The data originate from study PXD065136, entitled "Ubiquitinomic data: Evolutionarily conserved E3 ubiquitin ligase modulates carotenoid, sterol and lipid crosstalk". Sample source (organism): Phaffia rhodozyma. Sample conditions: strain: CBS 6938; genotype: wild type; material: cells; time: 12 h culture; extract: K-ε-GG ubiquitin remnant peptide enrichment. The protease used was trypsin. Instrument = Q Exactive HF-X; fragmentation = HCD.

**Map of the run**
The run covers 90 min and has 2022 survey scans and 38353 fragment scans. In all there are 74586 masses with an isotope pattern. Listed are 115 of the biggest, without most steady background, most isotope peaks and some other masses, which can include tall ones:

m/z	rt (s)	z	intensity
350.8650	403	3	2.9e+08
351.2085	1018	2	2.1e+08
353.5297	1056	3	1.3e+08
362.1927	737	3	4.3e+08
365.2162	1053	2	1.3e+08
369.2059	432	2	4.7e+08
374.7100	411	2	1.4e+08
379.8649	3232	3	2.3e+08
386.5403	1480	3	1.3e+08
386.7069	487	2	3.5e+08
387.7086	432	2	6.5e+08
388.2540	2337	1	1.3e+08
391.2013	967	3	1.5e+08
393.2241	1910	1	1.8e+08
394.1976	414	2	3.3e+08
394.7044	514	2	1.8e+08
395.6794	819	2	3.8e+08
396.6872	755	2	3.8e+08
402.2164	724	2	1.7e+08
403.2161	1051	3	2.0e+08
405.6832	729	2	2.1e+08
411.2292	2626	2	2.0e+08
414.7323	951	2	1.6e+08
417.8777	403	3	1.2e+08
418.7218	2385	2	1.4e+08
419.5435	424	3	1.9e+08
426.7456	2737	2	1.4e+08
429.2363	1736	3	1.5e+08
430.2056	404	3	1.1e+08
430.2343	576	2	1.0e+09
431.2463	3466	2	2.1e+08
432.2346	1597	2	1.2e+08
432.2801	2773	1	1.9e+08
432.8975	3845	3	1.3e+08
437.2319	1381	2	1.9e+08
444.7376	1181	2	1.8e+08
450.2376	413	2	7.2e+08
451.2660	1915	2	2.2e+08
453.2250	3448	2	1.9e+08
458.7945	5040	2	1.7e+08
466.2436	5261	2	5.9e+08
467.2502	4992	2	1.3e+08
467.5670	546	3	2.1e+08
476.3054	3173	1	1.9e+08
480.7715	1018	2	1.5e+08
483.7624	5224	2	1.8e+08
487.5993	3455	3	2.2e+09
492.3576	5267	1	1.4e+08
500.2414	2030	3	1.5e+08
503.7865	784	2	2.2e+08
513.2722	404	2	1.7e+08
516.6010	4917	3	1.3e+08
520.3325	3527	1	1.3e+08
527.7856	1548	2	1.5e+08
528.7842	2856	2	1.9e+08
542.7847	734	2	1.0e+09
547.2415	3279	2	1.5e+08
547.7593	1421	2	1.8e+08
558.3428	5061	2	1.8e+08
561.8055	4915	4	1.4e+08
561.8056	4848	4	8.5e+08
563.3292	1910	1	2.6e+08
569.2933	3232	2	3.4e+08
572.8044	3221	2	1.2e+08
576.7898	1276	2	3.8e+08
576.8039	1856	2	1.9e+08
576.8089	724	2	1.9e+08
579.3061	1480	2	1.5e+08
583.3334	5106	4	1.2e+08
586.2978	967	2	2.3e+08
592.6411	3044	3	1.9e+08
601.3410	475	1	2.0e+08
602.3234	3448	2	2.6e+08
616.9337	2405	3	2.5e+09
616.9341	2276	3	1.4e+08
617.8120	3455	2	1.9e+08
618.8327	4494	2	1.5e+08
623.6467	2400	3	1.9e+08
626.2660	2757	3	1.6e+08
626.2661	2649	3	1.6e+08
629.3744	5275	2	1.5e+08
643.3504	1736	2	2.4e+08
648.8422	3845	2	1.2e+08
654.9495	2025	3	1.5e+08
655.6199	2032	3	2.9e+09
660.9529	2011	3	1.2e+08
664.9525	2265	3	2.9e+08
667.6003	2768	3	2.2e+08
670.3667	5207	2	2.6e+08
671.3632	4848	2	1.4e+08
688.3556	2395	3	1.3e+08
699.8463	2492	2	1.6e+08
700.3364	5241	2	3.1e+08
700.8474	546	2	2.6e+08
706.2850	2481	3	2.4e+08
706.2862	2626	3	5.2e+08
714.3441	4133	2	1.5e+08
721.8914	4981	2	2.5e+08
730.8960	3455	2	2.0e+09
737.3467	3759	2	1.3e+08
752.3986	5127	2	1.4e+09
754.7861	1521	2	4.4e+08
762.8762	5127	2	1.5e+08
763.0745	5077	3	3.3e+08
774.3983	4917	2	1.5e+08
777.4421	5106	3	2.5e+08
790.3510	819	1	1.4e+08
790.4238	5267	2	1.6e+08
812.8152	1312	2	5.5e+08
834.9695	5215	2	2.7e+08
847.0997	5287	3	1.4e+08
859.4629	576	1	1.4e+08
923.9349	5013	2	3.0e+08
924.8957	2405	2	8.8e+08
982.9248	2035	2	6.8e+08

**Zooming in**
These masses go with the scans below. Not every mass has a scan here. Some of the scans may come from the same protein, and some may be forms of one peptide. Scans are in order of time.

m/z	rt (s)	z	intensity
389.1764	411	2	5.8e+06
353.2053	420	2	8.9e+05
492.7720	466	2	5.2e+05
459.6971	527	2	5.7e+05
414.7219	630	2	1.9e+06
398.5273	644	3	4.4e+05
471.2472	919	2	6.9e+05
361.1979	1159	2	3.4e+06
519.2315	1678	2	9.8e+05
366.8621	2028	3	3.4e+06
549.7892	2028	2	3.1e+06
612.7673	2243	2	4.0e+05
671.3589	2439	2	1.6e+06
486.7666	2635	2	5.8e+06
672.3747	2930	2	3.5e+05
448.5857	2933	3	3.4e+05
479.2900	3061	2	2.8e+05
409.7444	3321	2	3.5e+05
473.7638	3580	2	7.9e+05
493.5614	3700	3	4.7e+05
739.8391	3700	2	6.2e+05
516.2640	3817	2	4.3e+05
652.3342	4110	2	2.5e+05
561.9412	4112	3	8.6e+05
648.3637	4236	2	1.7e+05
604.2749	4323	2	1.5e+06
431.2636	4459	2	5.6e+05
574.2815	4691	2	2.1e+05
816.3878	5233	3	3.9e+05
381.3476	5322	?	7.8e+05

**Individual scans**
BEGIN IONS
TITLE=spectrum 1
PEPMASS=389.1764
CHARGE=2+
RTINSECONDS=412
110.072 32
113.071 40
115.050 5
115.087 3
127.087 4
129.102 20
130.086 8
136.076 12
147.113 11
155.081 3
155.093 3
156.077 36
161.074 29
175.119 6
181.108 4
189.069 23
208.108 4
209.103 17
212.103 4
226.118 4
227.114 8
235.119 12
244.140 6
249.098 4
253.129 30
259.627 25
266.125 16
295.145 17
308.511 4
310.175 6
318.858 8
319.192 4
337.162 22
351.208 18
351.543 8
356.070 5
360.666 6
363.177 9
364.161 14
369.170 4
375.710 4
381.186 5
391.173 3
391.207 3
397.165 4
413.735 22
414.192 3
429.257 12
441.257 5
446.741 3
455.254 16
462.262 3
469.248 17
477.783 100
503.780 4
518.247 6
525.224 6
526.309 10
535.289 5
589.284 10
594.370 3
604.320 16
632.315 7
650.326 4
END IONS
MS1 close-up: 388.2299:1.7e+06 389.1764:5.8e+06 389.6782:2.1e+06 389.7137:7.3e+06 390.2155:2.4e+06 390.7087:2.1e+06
Call: GMAHQPH (99%)
Protein: Acetyl-CoA hydrolase (A0A0F7SFX9, Phaffia rhodozyma)
Ions assigned:
  110.072 imm(H)
  156.077 y1
  161.074 a2
  189.069 b2
  235.119 y2-H2O
  253.129 y2
  259.627 y4²⁺
  295.145 y5²⁺
  337.162 AHQ internal
  360.666 y6²⁺
  363.177 y3-H2O
  364.161 y3-NH3
  369.170 a4
  381.186 y3
  397.165 b4
  518.247 y4
  525.224 b5
  589.284 y5

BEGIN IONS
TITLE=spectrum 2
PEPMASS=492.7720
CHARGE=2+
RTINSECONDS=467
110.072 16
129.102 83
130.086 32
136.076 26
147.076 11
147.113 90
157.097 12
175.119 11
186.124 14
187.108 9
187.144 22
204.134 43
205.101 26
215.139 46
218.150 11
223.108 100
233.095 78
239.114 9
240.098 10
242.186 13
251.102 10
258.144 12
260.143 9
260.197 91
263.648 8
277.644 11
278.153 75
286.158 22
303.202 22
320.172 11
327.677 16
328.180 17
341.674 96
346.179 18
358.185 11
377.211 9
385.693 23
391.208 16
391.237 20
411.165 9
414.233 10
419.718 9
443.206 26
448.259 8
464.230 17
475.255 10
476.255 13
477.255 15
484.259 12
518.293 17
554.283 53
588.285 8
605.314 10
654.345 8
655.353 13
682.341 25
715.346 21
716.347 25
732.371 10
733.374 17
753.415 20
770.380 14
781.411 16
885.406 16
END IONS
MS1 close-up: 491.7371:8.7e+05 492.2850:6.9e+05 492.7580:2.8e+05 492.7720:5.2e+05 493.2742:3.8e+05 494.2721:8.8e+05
Call: RYPHQVGK (99%)
Protein: Acetyl-CoA hydrolase (A0A0F7SFX9, Phaffia rhodozyma)
Ions assigned:
  110.072 imm(H)
  129.102 y1-H2O
  130.086 y1-NH3
  136.076 imm(Y)
  147.113 y1
  186.124 y2-H2O
  187.108 y2-NH3
  204.134 y2
  277.644 b4²⁺
  303.202 y3
  320.172 b2
  341.674 b5²⁺
  391.208 b6²⁺
  414.233 y4-NH3
  419.718 b7²⁺
  484.259 prec-NH3²⁺
  554.283 b4
  654.345 a5
  682.341 b5
  753.415 a6
  781.411 b6

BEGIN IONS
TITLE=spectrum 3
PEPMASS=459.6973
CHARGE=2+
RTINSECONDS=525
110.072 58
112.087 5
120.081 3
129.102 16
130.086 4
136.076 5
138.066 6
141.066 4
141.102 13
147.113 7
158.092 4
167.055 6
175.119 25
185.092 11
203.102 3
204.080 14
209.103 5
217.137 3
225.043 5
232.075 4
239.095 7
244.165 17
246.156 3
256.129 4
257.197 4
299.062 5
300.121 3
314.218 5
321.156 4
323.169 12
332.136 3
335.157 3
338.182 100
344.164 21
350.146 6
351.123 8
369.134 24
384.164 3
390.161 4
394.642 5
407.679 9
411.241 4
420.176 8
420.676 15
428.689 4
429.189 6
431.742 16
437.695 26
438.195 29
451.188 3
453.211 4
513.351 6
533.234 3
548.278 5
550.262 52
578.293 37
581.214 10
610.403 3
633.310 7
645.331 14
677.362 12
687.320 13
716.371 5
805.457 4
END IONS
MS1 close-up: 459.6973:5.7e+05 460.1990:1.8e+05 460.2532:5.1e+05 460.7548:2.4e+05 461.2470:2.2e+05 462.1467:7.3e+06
Call: C[Carbamidomethyl]AHPDYR (99%)
Protein: Acetyl-CoA hydrolase (A0A0F7SFX9, Phaffia rhodozyma)
Ions assigned:
  110.072 imm(H)
  112.087 imm(R-NH3)
  136.076 imm(Y)
  158.092 y1-NH3
  175.119 y1
  204.080 a2
  209.103 AH internal
  232.075 b2
  321.156 y2-NH3
  335.157 y5-H2O²⁺
  338.182 y2
  344.164 y5²⁺
  350.146 HPD internal
  351.123 b3-H2O
  369.134 b3
  451.188 prec-NH3²⁺
  453.211 y3
  533.234 y4-NH3
  550.262 y4
  581.214 b5
  687.320 y5

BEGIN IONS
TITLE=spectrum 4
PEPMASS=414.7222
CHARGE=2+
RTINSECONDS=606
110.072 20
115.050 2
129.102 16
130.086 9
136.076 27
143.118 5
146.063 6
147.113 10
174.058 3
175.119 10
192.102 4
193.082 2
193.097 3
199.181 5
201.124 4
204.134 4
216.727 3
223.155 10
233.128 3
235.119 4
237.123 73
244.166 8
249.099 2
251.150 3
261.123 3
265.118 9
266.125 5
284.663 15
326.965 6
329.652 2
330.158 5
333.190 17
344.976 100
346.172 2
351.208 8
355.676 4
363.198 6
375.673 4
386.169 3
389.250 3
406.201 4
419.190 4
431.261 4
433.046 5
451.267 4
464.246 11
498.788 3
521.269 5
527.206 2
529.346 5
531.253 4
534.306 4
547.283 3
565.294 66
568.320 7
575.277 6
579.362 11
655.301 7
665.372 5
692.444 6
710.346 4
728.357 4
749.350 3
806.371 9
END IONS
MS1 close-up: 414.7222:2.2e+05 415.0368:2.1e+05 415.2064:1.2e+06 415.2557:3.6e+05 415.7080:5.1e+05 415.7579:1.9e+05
Call: YPHQVGK (95%)
Protein: Acetyl-CoA hydrolase (A0A0F7SFX9, Phaffia rhodozyma)
Ions assigned:
  110.072 imm(H)
  129.102 y1-H2O
  130.086 y1-NH3
  136.076 imm(Y)
  147.113 y1
  204.134 y2
  233.128 a2
  261.123 b2
  284.663 y5²⁺
  333.190 y6²⁺
  431.261 y4
  568.320 y5
  665.372 y6
Likely also present: TYTTSTR (2+), giving y1 175.119, b2 265.118, y3 363.198, y4 464.246, y5 565.294, y6 728.357

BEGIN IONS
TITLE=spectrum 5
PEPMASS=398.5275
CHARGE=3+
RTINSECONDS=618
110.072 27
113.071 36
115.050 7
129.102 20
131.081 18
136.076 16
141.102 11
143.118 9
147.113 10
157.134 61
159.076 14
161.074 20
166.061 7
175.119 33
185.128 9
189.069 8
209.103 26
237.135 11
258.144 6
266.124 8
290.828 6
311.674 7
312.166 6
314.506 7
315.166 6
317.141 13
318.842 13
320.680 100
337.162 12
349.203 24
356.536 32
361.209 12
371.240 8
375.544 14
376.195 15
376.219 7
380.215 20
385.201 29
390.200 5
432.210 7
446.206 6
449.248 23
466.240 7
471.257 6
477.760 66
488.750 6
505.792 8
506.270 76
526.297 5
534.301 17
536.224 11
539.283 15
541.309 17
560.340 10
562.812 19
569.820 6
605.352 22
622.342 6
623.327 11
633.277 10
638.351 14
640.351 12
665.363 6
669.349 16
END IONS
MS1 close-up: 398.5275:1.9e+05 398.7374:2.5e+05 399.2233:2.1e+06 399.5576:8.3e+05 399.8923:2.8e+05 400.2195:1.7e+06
Call: GMAHQPHM[Oxidation]LR (90%)
Protein: Acetyl-CoA hydrolase (A0A0F7SFX9, Phaffia rhodozyma)
Ions assigned:
  110.072 imm(H)
  161.074 a2
  175.119 y1
  189.069 b2
  371.240 y3-CH4SO
  605.352 y5-CH4SO
  669.349 y5

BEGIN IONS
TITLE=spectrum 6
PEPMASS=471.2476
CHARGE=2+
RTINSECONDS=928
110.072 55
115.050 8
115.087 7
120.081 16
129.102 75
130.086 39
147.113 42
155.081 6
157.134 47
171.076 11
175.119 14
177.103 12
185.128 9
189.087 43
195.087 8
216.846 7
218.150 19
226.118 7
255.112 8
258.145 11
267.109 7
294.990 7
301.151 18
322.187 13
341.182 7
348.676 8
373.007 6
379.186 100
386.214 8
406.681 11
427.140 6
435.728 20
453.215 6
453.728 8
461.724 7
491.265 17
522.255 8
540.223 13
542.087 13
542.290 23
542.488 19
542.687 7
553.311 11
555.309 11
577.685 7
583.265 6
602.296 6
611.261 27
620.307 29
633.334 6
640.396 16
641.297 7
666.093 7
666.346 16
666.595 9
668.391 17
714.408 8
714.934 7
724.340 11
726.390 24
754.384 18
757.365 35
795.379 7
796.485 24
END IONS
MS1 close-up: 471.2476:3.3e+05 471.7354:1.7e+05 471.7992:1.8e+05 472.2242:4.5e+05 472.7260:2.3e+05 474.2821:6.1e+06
Call: ALHEC[Carbamidomethyl]LAK (99%)
Protein: Acetyl-CoA hydrolase (A0A0F7SFX9, Phaffia rhodozyma)
Ions assigned:
  110.072 imm(H)
  129.102 y1-H2O
  130.086 y1-NH3
  147.113 y1
  157.134 a2
  185.128 b2
  218.150 y2
  226.118 b4²⁺
  267.109 HE internal
  322.187 b3
  379.186 y6²⁺
  427.140 HEC[Carbamidomethyl] internal
  435.728 y7²⁺
  491.265 y4
  540.223 LHEC[Carbamidomethyl] internal
  583.265 a5
  602.296 y5-H2O
  611.261 b5
  620.307 y5
  724.340 b6
  757.365 y6
  795.379 b7

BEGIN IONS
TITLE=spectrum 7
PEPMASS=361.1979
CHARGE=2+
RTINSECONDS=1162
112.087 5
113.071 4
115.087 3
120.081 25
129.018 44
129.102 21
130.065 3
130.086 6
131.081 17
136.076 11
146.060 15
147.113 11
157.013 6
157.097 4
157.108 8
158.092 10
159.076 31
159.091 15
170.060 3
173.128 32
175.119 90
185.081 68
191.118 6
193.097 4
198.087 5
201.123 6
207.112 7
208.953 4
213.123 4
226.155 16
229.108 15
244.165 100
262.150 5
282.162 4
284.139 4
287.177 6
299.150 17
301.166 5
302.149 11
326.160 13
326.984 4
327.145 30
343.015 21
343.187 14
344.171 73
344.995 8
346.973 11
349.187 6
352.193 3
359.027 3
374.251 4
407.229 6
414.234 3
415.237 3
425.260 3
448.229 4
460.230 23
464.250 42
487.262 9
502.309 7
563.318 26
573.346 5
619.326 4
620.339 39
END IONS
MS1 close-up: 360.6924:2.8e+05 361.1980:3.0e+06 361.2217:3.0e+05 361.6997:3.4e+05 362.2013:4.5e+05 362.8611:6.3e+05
Call: TGVGYPK (99%)
Protein: Acetyl-CoA hydrolase (A0A0F7SFX9, Phaffia rhodozyma)
Ions assigned:
  129.102 y1-H2O
  130.086 y1-NH3
  131.081 a2
  136.076 imm(Y)
  147.113 y1
  159.076 b2
  226.155 y2-H2O
  244.165 y2
  282.162 y5²⁺
  352.193 prec-H2O²⁺
  407.229 y3
  464.250 y4
  563.318 y5
  620.339 y6

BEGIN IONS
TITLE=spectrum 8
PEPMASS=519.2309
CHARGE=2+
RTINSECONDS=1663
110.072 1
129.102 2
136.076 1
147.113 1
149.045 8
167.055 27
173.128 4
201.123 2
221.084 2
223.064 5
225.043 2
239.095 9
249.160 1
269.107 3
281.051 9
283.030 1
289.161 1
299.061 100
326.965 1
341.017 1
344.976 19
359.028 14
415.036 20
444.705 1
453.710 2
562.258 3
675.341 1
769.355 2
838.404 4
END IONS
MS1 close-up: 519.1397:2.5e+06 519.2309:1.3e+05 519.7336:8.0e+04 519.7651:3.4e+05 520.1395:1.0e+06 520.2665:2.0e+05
Call: MHTNFMEK (90%)
Protein: Acetyl-CoA hydrolase (A0A0F7SFX9, Phaffia rhodozyma)
Ions assigned:
  110.072 imm(H)
  129.102 y1-H2O
  147.113 y1
  269.107 b2
  444.705 y7-H2O²⁺
  453.710 y7²⁺
  769.355 y6
Likely also present: TVYIASDGGR (2+), giving b2 201.123, y3 289.161, y6 562.258, y7 675.341, y8 838.404

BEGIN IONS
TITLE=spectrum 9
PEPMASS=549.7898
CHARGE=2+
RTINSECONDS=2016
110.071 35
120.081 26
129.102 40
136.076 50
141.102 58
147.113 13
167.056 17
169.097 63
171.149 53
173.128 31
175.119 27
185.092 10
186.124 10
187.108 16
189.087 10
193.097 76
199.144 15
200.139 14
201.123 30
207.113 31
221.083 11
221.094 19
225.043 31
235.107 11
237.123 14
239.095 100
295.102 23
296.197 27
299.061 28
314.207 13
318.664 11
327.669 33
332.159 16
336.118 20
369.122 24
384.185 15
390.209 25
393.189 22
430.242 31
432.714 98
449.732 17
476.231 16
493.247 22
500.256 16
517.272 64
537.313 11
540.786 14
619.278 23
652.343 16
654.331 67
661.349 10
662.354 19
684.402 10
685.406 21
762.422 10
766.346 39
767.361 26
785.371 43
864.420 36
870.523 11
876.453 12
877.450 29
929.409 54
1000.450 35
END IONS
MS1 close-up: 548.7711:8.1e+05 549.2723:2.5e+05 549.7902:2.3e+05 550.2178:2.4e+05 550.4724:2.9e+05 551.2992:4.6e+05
Call: LSIMHSPSAR (99%)
Protein: Acetyl-CoA hydrolase (A0A0F7SFX9, Phaffia rhodozyma)
Ions assigned:
  110.071 imm(H)
  173.128 a2
  175.119 y1
  201.123 b2
  296.197 b3-H2O
  314.207 b3
  318.664 y6-H2O²⁺
  327.669 y6²⁺
  384.185 y7-H2O²⁺
  393.189 y7²⁺
  430.242 y4
  449.732 y8²⁺
  493.247 y9²⁺
  517.272 y5
  540.786 prec-H2O²⁺
  654.331 y6
  767.361 y7-H2O
  785.371 y7

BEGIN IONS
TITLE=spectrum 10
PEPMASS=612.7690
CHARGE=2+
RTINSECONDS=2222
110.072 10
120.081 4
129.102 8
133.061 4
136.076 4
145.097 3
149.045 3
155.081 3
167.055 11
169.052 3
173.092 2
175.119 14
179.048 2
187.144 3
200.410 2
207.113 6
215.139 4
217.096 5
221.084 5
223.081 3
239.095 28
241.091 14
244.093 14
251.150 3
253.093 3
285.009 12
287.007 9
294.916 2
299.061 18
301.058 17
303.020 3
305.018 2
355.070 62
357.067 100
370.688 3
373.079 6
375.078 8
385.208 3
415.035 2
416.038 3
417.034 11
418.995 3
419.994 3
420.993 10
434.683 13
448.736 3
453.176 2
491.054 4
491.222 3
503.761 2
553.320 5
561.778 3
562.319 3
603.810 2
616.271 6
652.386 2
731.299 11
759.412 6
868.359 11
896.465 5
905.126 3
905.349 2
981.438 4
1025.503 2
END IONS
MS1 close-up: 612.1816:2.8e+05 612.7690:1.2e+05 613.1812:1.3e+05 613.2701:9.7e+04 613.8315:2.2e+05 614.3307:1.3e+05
Call: DQLHDYYDR (99%)
Protein: Acetyl-CoA hydrolase (A0A0F7SFX9, Phaffia rhodozyma)
Ions assigned:
  110.072 imm(H)
  136.076 imm(Y)
  175.119 y1
  244.093 b2
  434.683 y6²⁺
  491.222 y7²⁺
  616.271 y4
  731.299 y5
  868.359 y6
  981.438 y7

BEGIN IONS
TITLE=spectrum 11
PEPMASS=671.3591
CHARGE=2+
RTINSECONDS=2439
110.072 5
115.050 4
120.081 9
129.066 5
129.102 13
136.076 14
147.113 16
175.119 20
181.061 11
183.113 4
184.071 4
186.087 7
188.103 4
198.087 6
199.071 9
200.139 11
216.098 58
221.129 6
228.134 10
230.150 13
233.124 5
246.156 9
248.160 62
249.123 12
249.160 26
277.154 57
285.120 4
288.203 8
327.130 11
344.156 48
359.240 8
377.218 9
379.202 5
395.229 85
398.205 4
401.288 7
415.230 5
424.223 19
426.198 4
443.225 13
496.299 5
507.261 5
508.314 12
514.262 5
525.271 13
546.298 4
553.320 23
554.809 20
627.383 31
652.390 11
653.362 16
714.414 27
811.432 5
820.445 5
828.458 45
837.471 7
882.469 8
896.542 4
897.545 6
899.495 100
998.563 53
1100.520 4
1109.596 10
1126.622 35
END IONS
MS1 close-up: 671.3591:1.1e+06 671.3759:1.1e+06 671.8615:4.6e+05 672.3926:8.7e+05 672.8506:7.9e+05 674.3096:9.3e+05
Call: SQQVANSPEIIR (99%)
Protein: Acetyl-CoA hydrolase (A0A0F7SFX9, Phaffia rhodozyma)
Ions assigned:
  175.119 y1
  186.087 AN internal
  188.103 a2
  198.087 b2-H2O
  199.071 b2-NH3
  200.139 QV-CO internal
  216.098 b2
  228.134 QV internal
  288.203 y2
  327.130 b3-NH3
  344.156 b3
  401.288 y3
  415.230 a4
  426.198 b4-NH3
  443.225 b4
  514.262 b5
  554.809 y10-H2O²⁺
  627.383 y5
  714.414 y6
  811.432 y7-NH3
  828.458 y7
  882.469 y8-NH3
  899.495 y8
  998.563 y9
  1109.596 y10-NH3
  1126.622 y10

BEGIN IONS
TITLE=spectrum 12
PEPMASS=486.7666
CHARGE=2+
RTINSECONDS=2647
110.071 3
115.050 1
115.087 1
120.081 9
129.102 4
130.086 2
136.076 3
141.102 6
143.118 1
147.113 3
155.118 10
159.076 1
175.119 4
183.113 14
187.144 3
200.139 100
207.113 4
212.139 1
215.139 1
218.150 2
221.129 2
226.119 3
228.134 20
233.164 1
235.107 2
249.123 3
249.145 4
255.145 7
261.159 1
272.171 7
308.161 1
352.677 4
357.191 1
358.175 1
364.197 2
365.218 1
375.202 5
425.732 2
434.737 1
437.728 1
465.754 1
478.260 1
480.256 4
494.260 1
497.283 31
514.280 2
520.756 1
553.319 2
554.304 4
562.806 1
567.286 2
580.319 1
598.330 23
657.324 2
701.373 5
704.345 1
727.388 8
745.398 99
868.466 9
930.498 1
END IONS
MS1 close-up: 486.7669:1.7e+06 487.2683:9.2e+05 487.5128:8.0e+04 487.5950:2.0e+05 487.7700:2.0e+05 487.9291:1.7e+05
Call: NIFTPQPR (99%)
Protein: Cytochrome b-c1 complex subunit 10, fungi (A0A0F7SWP1, Phaffia rhodozyma)
Ions assigned:
  120.081 imm(F)
  175.119 y1
  200.139 a2
  221.129 FT-CO internal
  226.119 PQ internal
  228.134 b2
  233.164 IF-CO internal
  249.123 FT internal
  249.145 y4²⁺
  255.145 y2-NH3
  261.159 IF internal
  272.171 y2
  357.191 b3-H2O
  358.175 b3-NH3
  364.197 y6-H2O²⁺
  375.202 b3
  480.256 y4-NH3
  497.283 y4
  580.319 y5-H2O
  598.330 y5
  727.388 y6-H2O
  745.398 y6

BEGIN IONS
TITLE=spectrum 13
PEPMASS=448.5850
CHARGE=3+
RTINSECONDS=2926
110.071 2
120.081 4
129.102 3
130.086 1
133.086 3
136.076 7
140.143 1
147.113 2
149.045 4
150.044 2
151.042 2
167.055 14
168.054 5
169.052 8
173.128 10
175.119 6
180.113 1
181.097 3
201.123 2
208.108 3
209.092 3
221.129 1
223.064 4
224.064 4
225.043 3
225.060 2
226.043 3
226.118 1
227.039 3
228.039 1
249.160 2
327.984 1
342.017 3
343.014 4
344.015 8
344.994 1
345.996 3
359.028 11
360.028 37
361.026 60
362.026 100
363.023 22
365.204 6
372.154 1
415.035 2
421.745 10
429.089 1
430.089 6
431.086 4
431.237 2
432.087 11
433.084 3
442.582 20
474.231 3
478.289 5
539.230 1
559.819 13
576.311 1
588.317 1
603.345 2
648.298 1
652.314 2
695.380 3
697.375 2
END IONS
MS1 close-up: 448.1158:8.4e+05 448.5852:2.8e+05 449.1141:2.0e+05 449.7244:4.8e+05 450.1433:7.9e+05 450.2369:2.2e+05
Call: QPYLIVRPSDR (90%)
Protein: Acetyl-CoA hydrolase (A0A0F7SFX9, Phaffia rhodozyma)
Ions assigned:
  136.076 imm(Y)
  175.119 y1
  208.108 b2-H2O
  209.092 b2-NH3
  226.118 b2
  365.204 y6²⁺
  372.154 b3-NH3
  421.745 y7²⁺
  442.582 prec-H2O³⁺
  474.231 y4
  478.289 y8²⁺
  559.819 y9²⁺
  576.311 b10-H2O²⁺

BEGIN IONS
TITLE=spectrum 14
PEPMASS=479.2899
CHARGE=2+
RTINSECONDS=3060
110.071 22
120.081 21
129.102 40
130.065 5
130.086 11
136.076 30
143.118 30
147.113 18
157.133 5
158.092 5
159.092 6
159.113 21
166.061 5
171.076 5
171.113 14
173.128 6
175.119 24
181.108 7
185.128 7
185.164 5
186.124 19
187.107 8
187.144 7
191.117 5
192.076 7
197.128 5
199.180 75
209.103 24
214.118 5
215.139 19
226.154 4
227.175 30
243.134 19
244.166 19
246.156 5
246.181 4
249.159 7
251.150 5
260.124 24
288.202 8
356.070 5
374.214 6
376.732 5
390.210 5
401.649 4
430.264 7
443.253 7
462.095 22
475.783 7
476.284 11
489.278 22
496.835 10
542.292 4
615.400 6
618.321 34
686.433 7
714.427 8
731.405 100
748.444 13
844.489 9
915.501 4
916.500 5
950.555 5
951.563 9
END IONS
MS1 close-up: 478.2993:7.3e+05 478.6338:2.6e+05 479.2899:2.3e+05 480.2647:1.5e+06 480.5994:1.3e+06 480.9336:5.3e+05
Call: IIIEVNTR (95%)
Protein: Acetyl-CoA hydrolase (A0A0F7SFX9, Phaffia rhodozyma)
Ions assigned:
  158.092 y1-NH3
  175.119 y1
  199.180 a2
  227.175 b2
  390.210 y3
  489.278 y4
  618.321 y5
  731.405 y6
  844.489 y7

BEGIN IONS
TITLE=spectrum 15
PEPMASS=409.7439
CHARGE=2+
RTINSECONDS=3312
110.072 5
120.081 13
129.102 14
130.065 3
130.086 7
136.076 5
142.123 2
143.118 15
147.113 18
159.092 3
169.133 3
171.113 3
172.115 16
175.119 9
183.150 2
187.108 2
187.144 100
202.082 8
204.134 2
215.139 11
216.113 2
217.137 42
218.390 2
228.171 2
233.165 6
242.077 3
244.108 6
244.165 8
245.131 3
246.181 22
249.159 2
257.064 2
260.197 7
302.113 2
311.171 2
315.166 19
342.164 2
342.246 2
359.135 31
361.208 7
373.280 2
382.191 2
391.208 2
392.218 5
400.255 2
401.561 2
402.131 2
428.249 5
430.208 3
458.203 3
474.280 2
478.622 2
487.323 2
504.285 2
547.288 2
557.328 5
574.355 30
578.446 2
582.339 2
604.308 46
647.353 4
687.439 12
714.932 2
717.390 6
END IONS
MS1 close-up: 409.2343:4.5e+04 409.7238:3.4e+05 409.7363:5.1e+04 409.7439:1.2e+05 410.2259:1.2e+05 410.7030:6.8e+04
Call: MISNLLK (95%)
Protein: Acetyl-CoA hydrolase (A0A0F7SFX9, Phaffia rhodozyma)
Ions assigned:
  129.102 y1-H2O
  130.086 y1-NH3
  147.113 y1
  217.137 a2
  244.165 y4²⁺
  245.131 b2
  260.197 y2
  315.166 ISN internal
  373.280 y3
  428.249 ISNL internal
  487.323 y4
  557.328 y5-NH3
  574.355 y5
  687.439 y6
Likely also present: TLGWDVK (2+), giving b2 215.139, y2 246.181, y3 361.208, y4 547.288, y5 604.308, y6 717.390

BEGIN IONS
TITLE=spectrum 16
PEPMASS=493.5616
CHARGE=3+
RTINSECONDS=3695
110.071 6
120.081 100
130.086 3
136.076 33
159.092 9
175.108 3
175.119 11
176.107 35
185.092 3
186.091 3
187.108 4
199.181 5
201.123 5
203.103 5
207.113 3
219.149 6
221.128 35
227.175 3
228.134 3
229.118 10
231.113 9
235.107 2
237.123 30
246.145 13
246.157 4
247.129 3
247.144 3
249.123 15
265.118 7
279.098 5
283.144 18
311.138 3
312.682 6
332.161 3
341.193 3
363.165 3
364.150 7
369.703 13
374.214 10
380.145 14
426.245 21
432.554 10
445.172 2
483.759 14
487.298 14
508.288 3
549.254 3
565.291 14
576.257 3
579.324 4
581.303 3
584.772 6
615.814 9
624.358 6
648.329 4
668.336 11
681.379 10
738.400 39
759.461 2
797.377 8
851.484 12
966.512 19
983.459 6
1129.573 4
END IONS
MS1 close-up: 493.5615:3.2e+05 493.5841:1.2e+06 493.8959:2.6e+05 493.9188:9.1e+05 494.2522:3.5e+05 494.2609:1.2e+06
Call: FYANWESYKDR (99%)
Protein: Acetyl-CoA hydrolase (A0A0F7SFX9, Phaffia rhodozyma)
Ions assigned:
  120.081 imm(F)
  136.076 imm(Y)
  159.092 imm(W)
  175.119 y1
  283.144 a2
  311.138 b2
  380.145 ESY internal
  549.254 y8²⁺
  576.257 y9-NH3²⁺
  581.303 y4
  584.772 y9²⁺
  668.336 y5
  797.377 y6
  983.459 y7
Likely also present: FTTYDLGGHLQAR (3+), giving y2 246.157, b2 249.123, y3 374.214, y4 487.298, y5 624.358, y6 681.379, y7 738.400, y8 851.484, y9 966.512, y10 1129.573

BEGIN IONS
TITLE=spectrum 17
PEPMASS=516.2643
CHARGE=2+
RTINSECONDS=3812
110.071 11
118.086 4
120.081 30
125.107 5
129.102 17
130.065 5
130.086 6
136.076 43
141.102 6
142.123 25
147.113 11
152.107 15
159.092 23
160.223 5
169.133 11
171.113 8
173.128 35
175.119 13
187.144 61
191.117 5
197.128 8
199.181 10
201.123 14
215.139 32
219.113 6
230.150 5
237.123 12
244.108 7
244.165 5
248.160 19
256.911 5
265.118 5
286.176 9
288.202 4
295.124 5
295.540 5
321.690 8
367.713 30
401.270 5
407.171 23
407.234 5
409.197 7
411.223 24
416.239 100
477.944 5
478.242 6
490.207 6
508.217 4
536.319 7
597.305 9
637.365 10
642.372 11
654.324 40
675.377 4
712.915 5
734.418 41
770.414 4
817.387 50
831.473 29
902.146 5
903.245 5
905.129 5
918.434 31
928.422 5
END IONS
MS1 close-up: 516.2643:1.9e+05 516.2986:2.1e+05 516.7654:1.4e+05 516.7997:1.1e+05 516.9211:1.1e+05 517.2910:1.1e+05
Call: LTYGWYTK (99%)
Protein: Acetyl-CoA hydrolase (A0A0F7SFX9, Phaffia rhodozyma)
Ions assigned:
  129.102 y1-H2O
  130.086 y1-NH3
  136.076 imm(Y)
  147.113 y1
  159.092 imm(W)
  187.144 a2
  197.128 b2-H2O
  215.139 b2
  230.150 y2-H2O
  248.160 y2
  407.171 YGW internal
  409.197 y6²⁺
  411.223 y3
  508.217 TYGW internal
  597.305 y4
  654.324 y5
  817.387 y6
  918.434 y7

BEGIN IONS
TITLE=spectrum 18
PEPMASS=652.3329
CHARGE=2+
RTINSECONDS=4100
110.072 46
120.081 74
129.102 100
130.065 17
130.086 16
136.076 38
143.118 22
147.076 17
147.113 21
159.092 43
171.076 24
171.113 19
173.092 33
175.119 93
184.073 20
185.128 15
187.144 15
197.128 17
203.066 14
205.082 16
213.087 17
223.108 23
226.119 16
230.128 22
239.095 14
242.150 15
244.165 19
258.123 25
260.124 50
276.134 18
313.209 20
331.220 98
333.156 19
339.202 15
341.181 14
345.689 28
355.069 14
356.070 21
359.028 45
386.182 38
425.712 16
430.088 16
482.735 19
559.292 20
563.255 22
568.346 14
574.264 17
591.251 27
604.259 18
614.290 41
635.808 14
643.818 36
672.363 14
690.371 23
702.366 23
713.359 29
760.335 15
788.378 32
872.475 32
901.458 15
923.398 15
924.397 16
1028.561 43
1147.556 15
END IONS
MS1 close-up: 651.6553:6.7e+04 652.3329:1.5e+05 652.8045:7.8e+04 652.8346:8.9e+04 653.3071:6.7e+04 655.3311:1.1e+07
Call: WAQLDMIDRR (80%); alternatively something unlisted (20%)
Protein: Acetyl-CoA hydrolase (A0A0F7SFX9, Phaffia rhodozyma), if the peptide is right
Ions assigned:
  159.092 imm(W)
  175.119 y1
  230.128 a2
  258.123 b2
  313.209 y2-H2O
  331.220 y2
  345.689 y5²⁺
  386.182 b3
  559.292 y9²⁺
  614.290 b5
  643.818 prec-NH3²⁺
  672.363 y5-H2O
  690.371 y5
  788.378 y6-NH3
  901.458 y7-NH3

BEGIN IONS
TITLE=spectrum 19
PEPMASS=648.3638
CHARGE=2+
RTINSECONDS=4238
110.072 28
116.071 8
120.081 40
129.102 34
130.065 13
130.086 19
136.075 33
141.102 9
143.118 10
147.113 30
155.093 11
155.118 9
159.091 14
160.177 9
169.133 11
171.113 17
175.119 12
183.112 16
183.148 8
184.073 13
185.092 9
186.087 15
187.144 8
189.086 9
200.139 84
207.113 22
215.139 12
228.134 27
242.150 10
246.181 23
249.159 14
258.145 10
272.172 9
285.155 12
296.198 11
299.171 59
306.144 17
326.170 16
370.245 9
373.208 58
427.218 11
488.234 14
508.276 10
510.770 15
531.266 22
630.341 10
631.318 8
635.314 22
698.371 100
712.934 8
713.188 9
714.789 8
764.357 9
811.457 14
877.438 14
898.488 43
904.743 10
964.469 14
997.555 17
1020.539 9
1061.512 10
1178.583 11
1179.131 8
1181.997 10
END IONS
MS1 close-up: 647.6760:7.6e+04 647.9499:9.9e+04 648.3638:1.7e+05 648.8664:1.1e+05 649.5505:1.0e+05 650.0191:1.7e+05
Call: IGQVSIPIDPEK (99%)
Protein: Acetyl-CoA hydrolase (A0A0F7SFX9, Phaffia rhodozyma)
Ions assigned:
  129.102 y1-H2O
  130.086 y1-NH3
  143.118 a2
  147.113 y1
  171.113 b2
  258.145 y2-H2O
  285.155 GQV internal
  299.171 b3
  326.170 PID internal
  373.208 y3
  488.234 y4
  698.371 y6
  811.457 y7
  898.488 y8
  997.555 y9

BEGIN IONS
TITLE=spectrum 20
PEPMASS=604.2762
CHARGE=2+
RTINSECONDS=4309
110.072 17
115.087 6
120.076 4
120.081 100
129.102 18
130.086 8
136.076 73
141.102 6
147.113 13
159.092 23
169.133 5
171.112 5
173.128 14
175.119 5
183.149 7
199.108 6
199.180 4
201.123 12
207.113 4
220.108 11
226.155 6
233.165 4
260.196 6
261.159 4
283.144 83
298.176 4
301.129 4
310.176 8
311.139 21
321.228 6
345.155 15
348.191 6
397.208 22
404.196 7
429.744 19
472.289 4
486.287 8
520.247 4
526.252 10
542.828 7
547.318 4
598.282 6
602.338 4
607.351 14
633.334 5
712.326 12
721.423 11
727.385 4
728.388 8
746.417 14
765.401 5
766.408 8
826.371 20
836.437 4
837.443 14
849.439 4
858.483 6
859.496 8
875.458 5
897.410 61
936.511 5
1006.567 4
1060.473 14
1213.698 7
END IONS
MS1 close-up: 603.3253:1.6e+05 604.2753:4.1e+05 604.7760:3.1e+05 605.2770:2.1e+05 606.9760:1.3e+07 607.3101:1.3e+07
Relative to scan 16, this peptide measures about 271.13 Da lighter. The peaks in common include that scan's b2. Shifted by that mass: scan 16's y4 to 310.176 (y2 here), y5 to 397.208 (y3 here), y6 to 526.252 (y4 here), y7 to 712.326 (y5 here).
Call: FYANWESYK (99%)
Protein: Acetyl-CoA hydrolase (A0A0F7SFX9, Phaffia rhodozyma)
Ions assigned:
  120.081 imm(F)
  129.102 y1-H2O
  130.086 y1-NH3
  136.076 imm(Y)
  147.113 y1
  159.092 imm(W)
  283.144 a2
  301.129 NW internal
  310.176 y2
  311.139 b2
  397.208 y3
  526.252 y4
  712.326 y5
  826.371 y6
  897.410 y7
  1060.473 y8

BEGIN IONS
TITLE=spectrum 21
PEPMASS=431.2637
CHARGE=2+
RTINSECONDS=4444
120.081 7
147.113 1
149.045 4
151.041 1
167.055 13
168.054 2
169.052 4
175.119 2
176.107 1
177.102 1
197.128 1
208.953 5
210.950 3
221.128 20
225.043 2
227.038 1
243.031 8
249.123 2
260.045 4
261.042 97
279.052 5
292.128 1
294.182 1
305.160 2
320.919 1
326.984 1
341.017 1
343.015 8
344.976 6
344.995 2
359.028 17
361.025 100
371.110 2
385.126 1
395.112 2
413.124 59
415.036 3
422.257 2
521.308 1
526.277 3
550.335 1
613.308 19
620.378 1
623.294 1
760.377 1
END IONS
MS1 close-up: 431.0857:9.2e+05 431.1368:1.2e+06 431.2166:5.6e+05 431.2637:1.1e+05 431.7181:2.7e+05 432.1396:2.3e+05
Call: QLVNLFK (65%); alternatively something unlisted (35%)
Protein: Acetyl-CoA hydrolase (A0A0F7SFX9, Phaffia rhodozyma), if the peptide is right
Ions assigned:
  120.081 imm(F)
  147.113 y1
  294.182 y2
  422.257 prec-H2O²⁺
  521.308 y4
  550.335 b5-H2O
  620.378 y5

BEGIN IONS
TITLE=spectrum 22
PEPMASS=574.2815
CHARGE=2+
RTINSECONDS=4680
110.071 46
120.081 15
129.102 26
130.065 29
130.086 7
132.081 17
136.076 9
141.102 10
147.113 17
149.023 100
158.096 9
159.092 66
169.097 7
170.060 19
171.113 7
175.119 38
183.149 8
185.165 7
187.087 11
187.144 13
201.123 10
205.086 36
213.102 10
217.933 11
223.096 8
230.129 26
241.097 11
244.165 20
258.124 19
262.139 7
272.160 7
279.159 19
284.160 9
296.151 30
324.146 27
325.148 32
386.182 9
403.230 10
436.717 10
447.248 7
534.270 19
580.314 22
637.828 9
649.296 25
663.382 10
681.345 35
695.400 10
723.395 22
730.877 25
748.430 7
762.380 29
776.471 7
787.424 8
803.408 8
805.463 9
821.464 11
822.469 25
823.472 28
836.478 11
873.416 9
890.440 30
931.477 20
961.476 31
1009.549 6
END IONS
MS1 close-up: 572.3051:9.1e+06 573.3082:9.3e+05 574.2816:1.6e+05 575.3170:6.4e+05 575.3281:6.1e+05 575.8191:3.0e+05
Call: WAQLDMIDR (99%)
Protein: Acetyl-CoA hydrolase (A0A0F7SFX9, Phaffia rhodozyma)
Ions assigned:
  159.092 imm(W)
  175.119 y1
  230.129 a2
  258.124 b2
  325.148 y5²⁺
  386.182 b3
  403.230 y3
  436.717 y7-H2O²⁺
  534.270 y4
  649.296 y5
  762.380 y6
  873.416 y7-NH3
  890.440 y7
  961.476 y8

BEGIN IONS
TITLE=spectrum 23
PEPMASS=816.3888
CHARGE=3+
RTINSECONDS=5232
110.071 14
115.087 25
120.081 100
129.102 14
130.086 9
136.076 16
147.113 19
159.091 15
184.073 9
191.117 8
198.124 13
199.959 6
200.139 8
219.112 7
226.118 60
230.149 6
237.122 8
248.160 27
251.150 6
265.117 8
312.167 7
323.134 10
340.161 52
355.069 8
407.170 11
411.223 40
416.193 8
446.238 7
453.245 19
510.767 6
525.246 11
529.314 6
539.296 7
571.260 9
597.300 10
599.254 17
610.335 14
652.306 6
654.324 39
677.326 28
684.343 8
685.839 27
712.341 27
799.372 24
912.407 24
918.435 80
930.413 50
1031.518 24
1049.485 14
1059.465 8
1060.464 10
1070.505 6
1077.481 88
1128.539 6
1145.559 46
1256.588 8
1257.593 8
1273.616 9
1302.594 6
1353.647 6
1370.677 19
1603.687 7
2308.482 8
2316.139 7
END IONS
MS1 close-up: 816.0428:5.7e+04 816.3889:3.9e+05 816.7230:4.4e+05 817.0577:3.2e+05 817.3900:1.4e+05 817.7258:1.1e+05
Relative to scan 17, this peptide measures about 1415.63 Da heavier. The peaks in common include scan 17's y1, y2, y3, y4, y5 and y7.
Call: FADQHLSMFPQNLTYGWYTK (99%)
Protein: Acetyl-CoA hydrolase (A0A0F7SFX9, Phaffia rhodozyma)
Ions assigned:
  110.071 imm(H)
  120.081 imm(F)
  129.102 y1-H2O
  130.086 y1-NH3
  136.076 imm(Y)
  147.113 y1
  159.091 imm(W)
  191.117 a2
  198.124 PQ-CO internal
  219.112 b2
  226.118 PQ internal
  230.149 y2-H2O
  237.122 TY-CO internal
  248.160 y2
  251.150 HL internal
  265.117 TY internal
  340.161 PQN internal
  407.170 YGW internal
  411.223 y3
  453.245 PQNL internal
  571.260 a5
  597.300 y4
  599.254 b5
  654.324 y5
  677.326 y11-NH3²⁺
  684.343 a6
  685.839 y11²⁺
  712.341 b6
  799.372 b7
  912.407 b8-H2O
  918.435 y7
  930.413 b8
  1031.518 y8
  1049.485 a9
  1059.465 b9-H2O
  1060.464 b9-H2O+i
  1077.481 b9
  1128.539 y9-NH3
  1145.559 y9
  1256.588 y10-NH3
  1257.593 y10-NH3+i
  1273.616 y10
  1302.594 b11
  1353.647 y11-NH3
  1370.677 y11

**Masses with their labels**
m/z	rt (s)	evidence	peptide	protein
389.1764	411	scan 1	GMAHQPH	Acetyl-CoA hydrolase (A0A0F7SFX9)
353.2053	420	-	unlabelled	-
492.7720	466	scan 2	RYPHQVGK	Acetyl-CoA hydrolase (A0A0F7SFX9)
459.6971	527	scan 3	C[Carbamidomethyl]AHPDYR	Acetyl-CoA hydrolase (A0A0F7SFX9)
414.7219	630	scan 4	YPHQVGK	Acetyl-CoA hydrolase (A0A0F7SFX9)
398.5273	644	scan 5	GMAHQPHM[Oxidation]LR	Acetyl-CoA hydrolase (A0A0F7SFX9)
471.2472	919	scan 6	ALHEC[Carbamidomethyl]LAK	Acetyl-CoA hydrolase (A0A0F7SFX9)
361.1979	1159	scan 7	TGVGYPK	Acetyl-CoA hydrolase (A0A0F7SFX9)
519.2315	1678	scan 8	MHTNFMEK	Acetyl-CoA hydrolase (A0A0F7SFX9)
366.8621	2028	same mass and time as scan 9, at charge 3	LSIMHSPSAR	Acetyl-CoA hydrolase (A0A0F7SFX9)
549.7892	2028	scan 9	LSIMHSPSAR	Acetyl-CoA hydrolase (A0A0F7SFX9)
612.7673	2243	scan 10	DQLHDYYDR	Acetyl-CoA hydrolase (A0A0F7SFX9)
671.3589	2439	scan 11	SQQVANSPEIIR	Acetyl-CoA hydrolase (A0A0F7SFX9)
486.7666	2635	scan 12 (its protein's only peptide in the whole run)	NIFTPQPR	Cytochrome b-c1 complex subunit 10, fungi (A0A0F7SWP1) (rests on one peptide)
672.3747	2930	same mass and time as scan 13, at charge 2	QPYLIVRPSDR	Acetyl-CoA hydrolase (A0A0F7SFX9)
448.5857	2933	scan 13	QPYLIVRPSDR	Acetyl-CoA hydrolase (A0A0F7SFX9)
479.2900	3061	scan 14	IIIEVNTR	Acetyl-CoA hydrolase (A0A0F7SFX9)
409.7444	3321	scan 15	MISNLLK	Acetyl-CoA hydrolase (A0A0F7SFX9)
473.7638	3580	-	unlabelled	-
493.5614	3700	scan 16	FYANWESYKDR	Acetyl-CoA hydrolase (A0A0F7SFX9)
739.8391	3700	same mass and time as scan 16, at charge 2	FYANWESYKDR	Acetyl-CoA hydrolase (A0A0F7SFX9)
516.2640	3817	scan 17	LTYGWYTK	Acetyl-CoA hydrolase (A0A0F7SFX9)
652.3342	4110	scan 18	WAQLDMIDRR (uncertain)	Acetyl-CoA hydrolase (A0A0F7SFX9), if the peptide is right
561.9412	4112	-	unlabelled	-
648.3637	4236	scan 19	IGQVSIPIDPEK	Acetyl-CoA hydrolase (A0A0F7SFX9)
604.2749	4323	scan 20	FYANWESYK	Acetyl-CoA hydrolase (A0A0F7SFX9)
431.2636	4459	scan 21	QLVNLFK (uncertain)	Acetyl-CoA hydrolase (A0A0F7SFX9), if the peptide is right
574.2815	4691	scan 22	WAQLDMIDR	Acetyl-CoA hydrolase (A0A0F7SFX9)
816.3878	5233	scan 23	FADQHLSMFPQNLTYGWYTK	Acetyl-CoA hydrolase (A0A0F7SFX9)
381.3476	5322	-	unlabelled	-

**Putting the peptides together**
- Scans 1, 2, 3, 4, 5, 6, 7, 8, 9, 10, 11, 13, 14, 15, 16, 17, 19, 20, 22 and 23: 20 peptides of Acetyl-CoA hydrolase (A0A0F7SFX9, Phaffia rhodozyma). These scans cover residues 1-7, 42-48, 85-101, 114-133, 175-182, 202-224, 335-345, 350-361, 406-415, 469-502 and 507-514 of its 523 residues. Scans 18 and 21 may belong here too.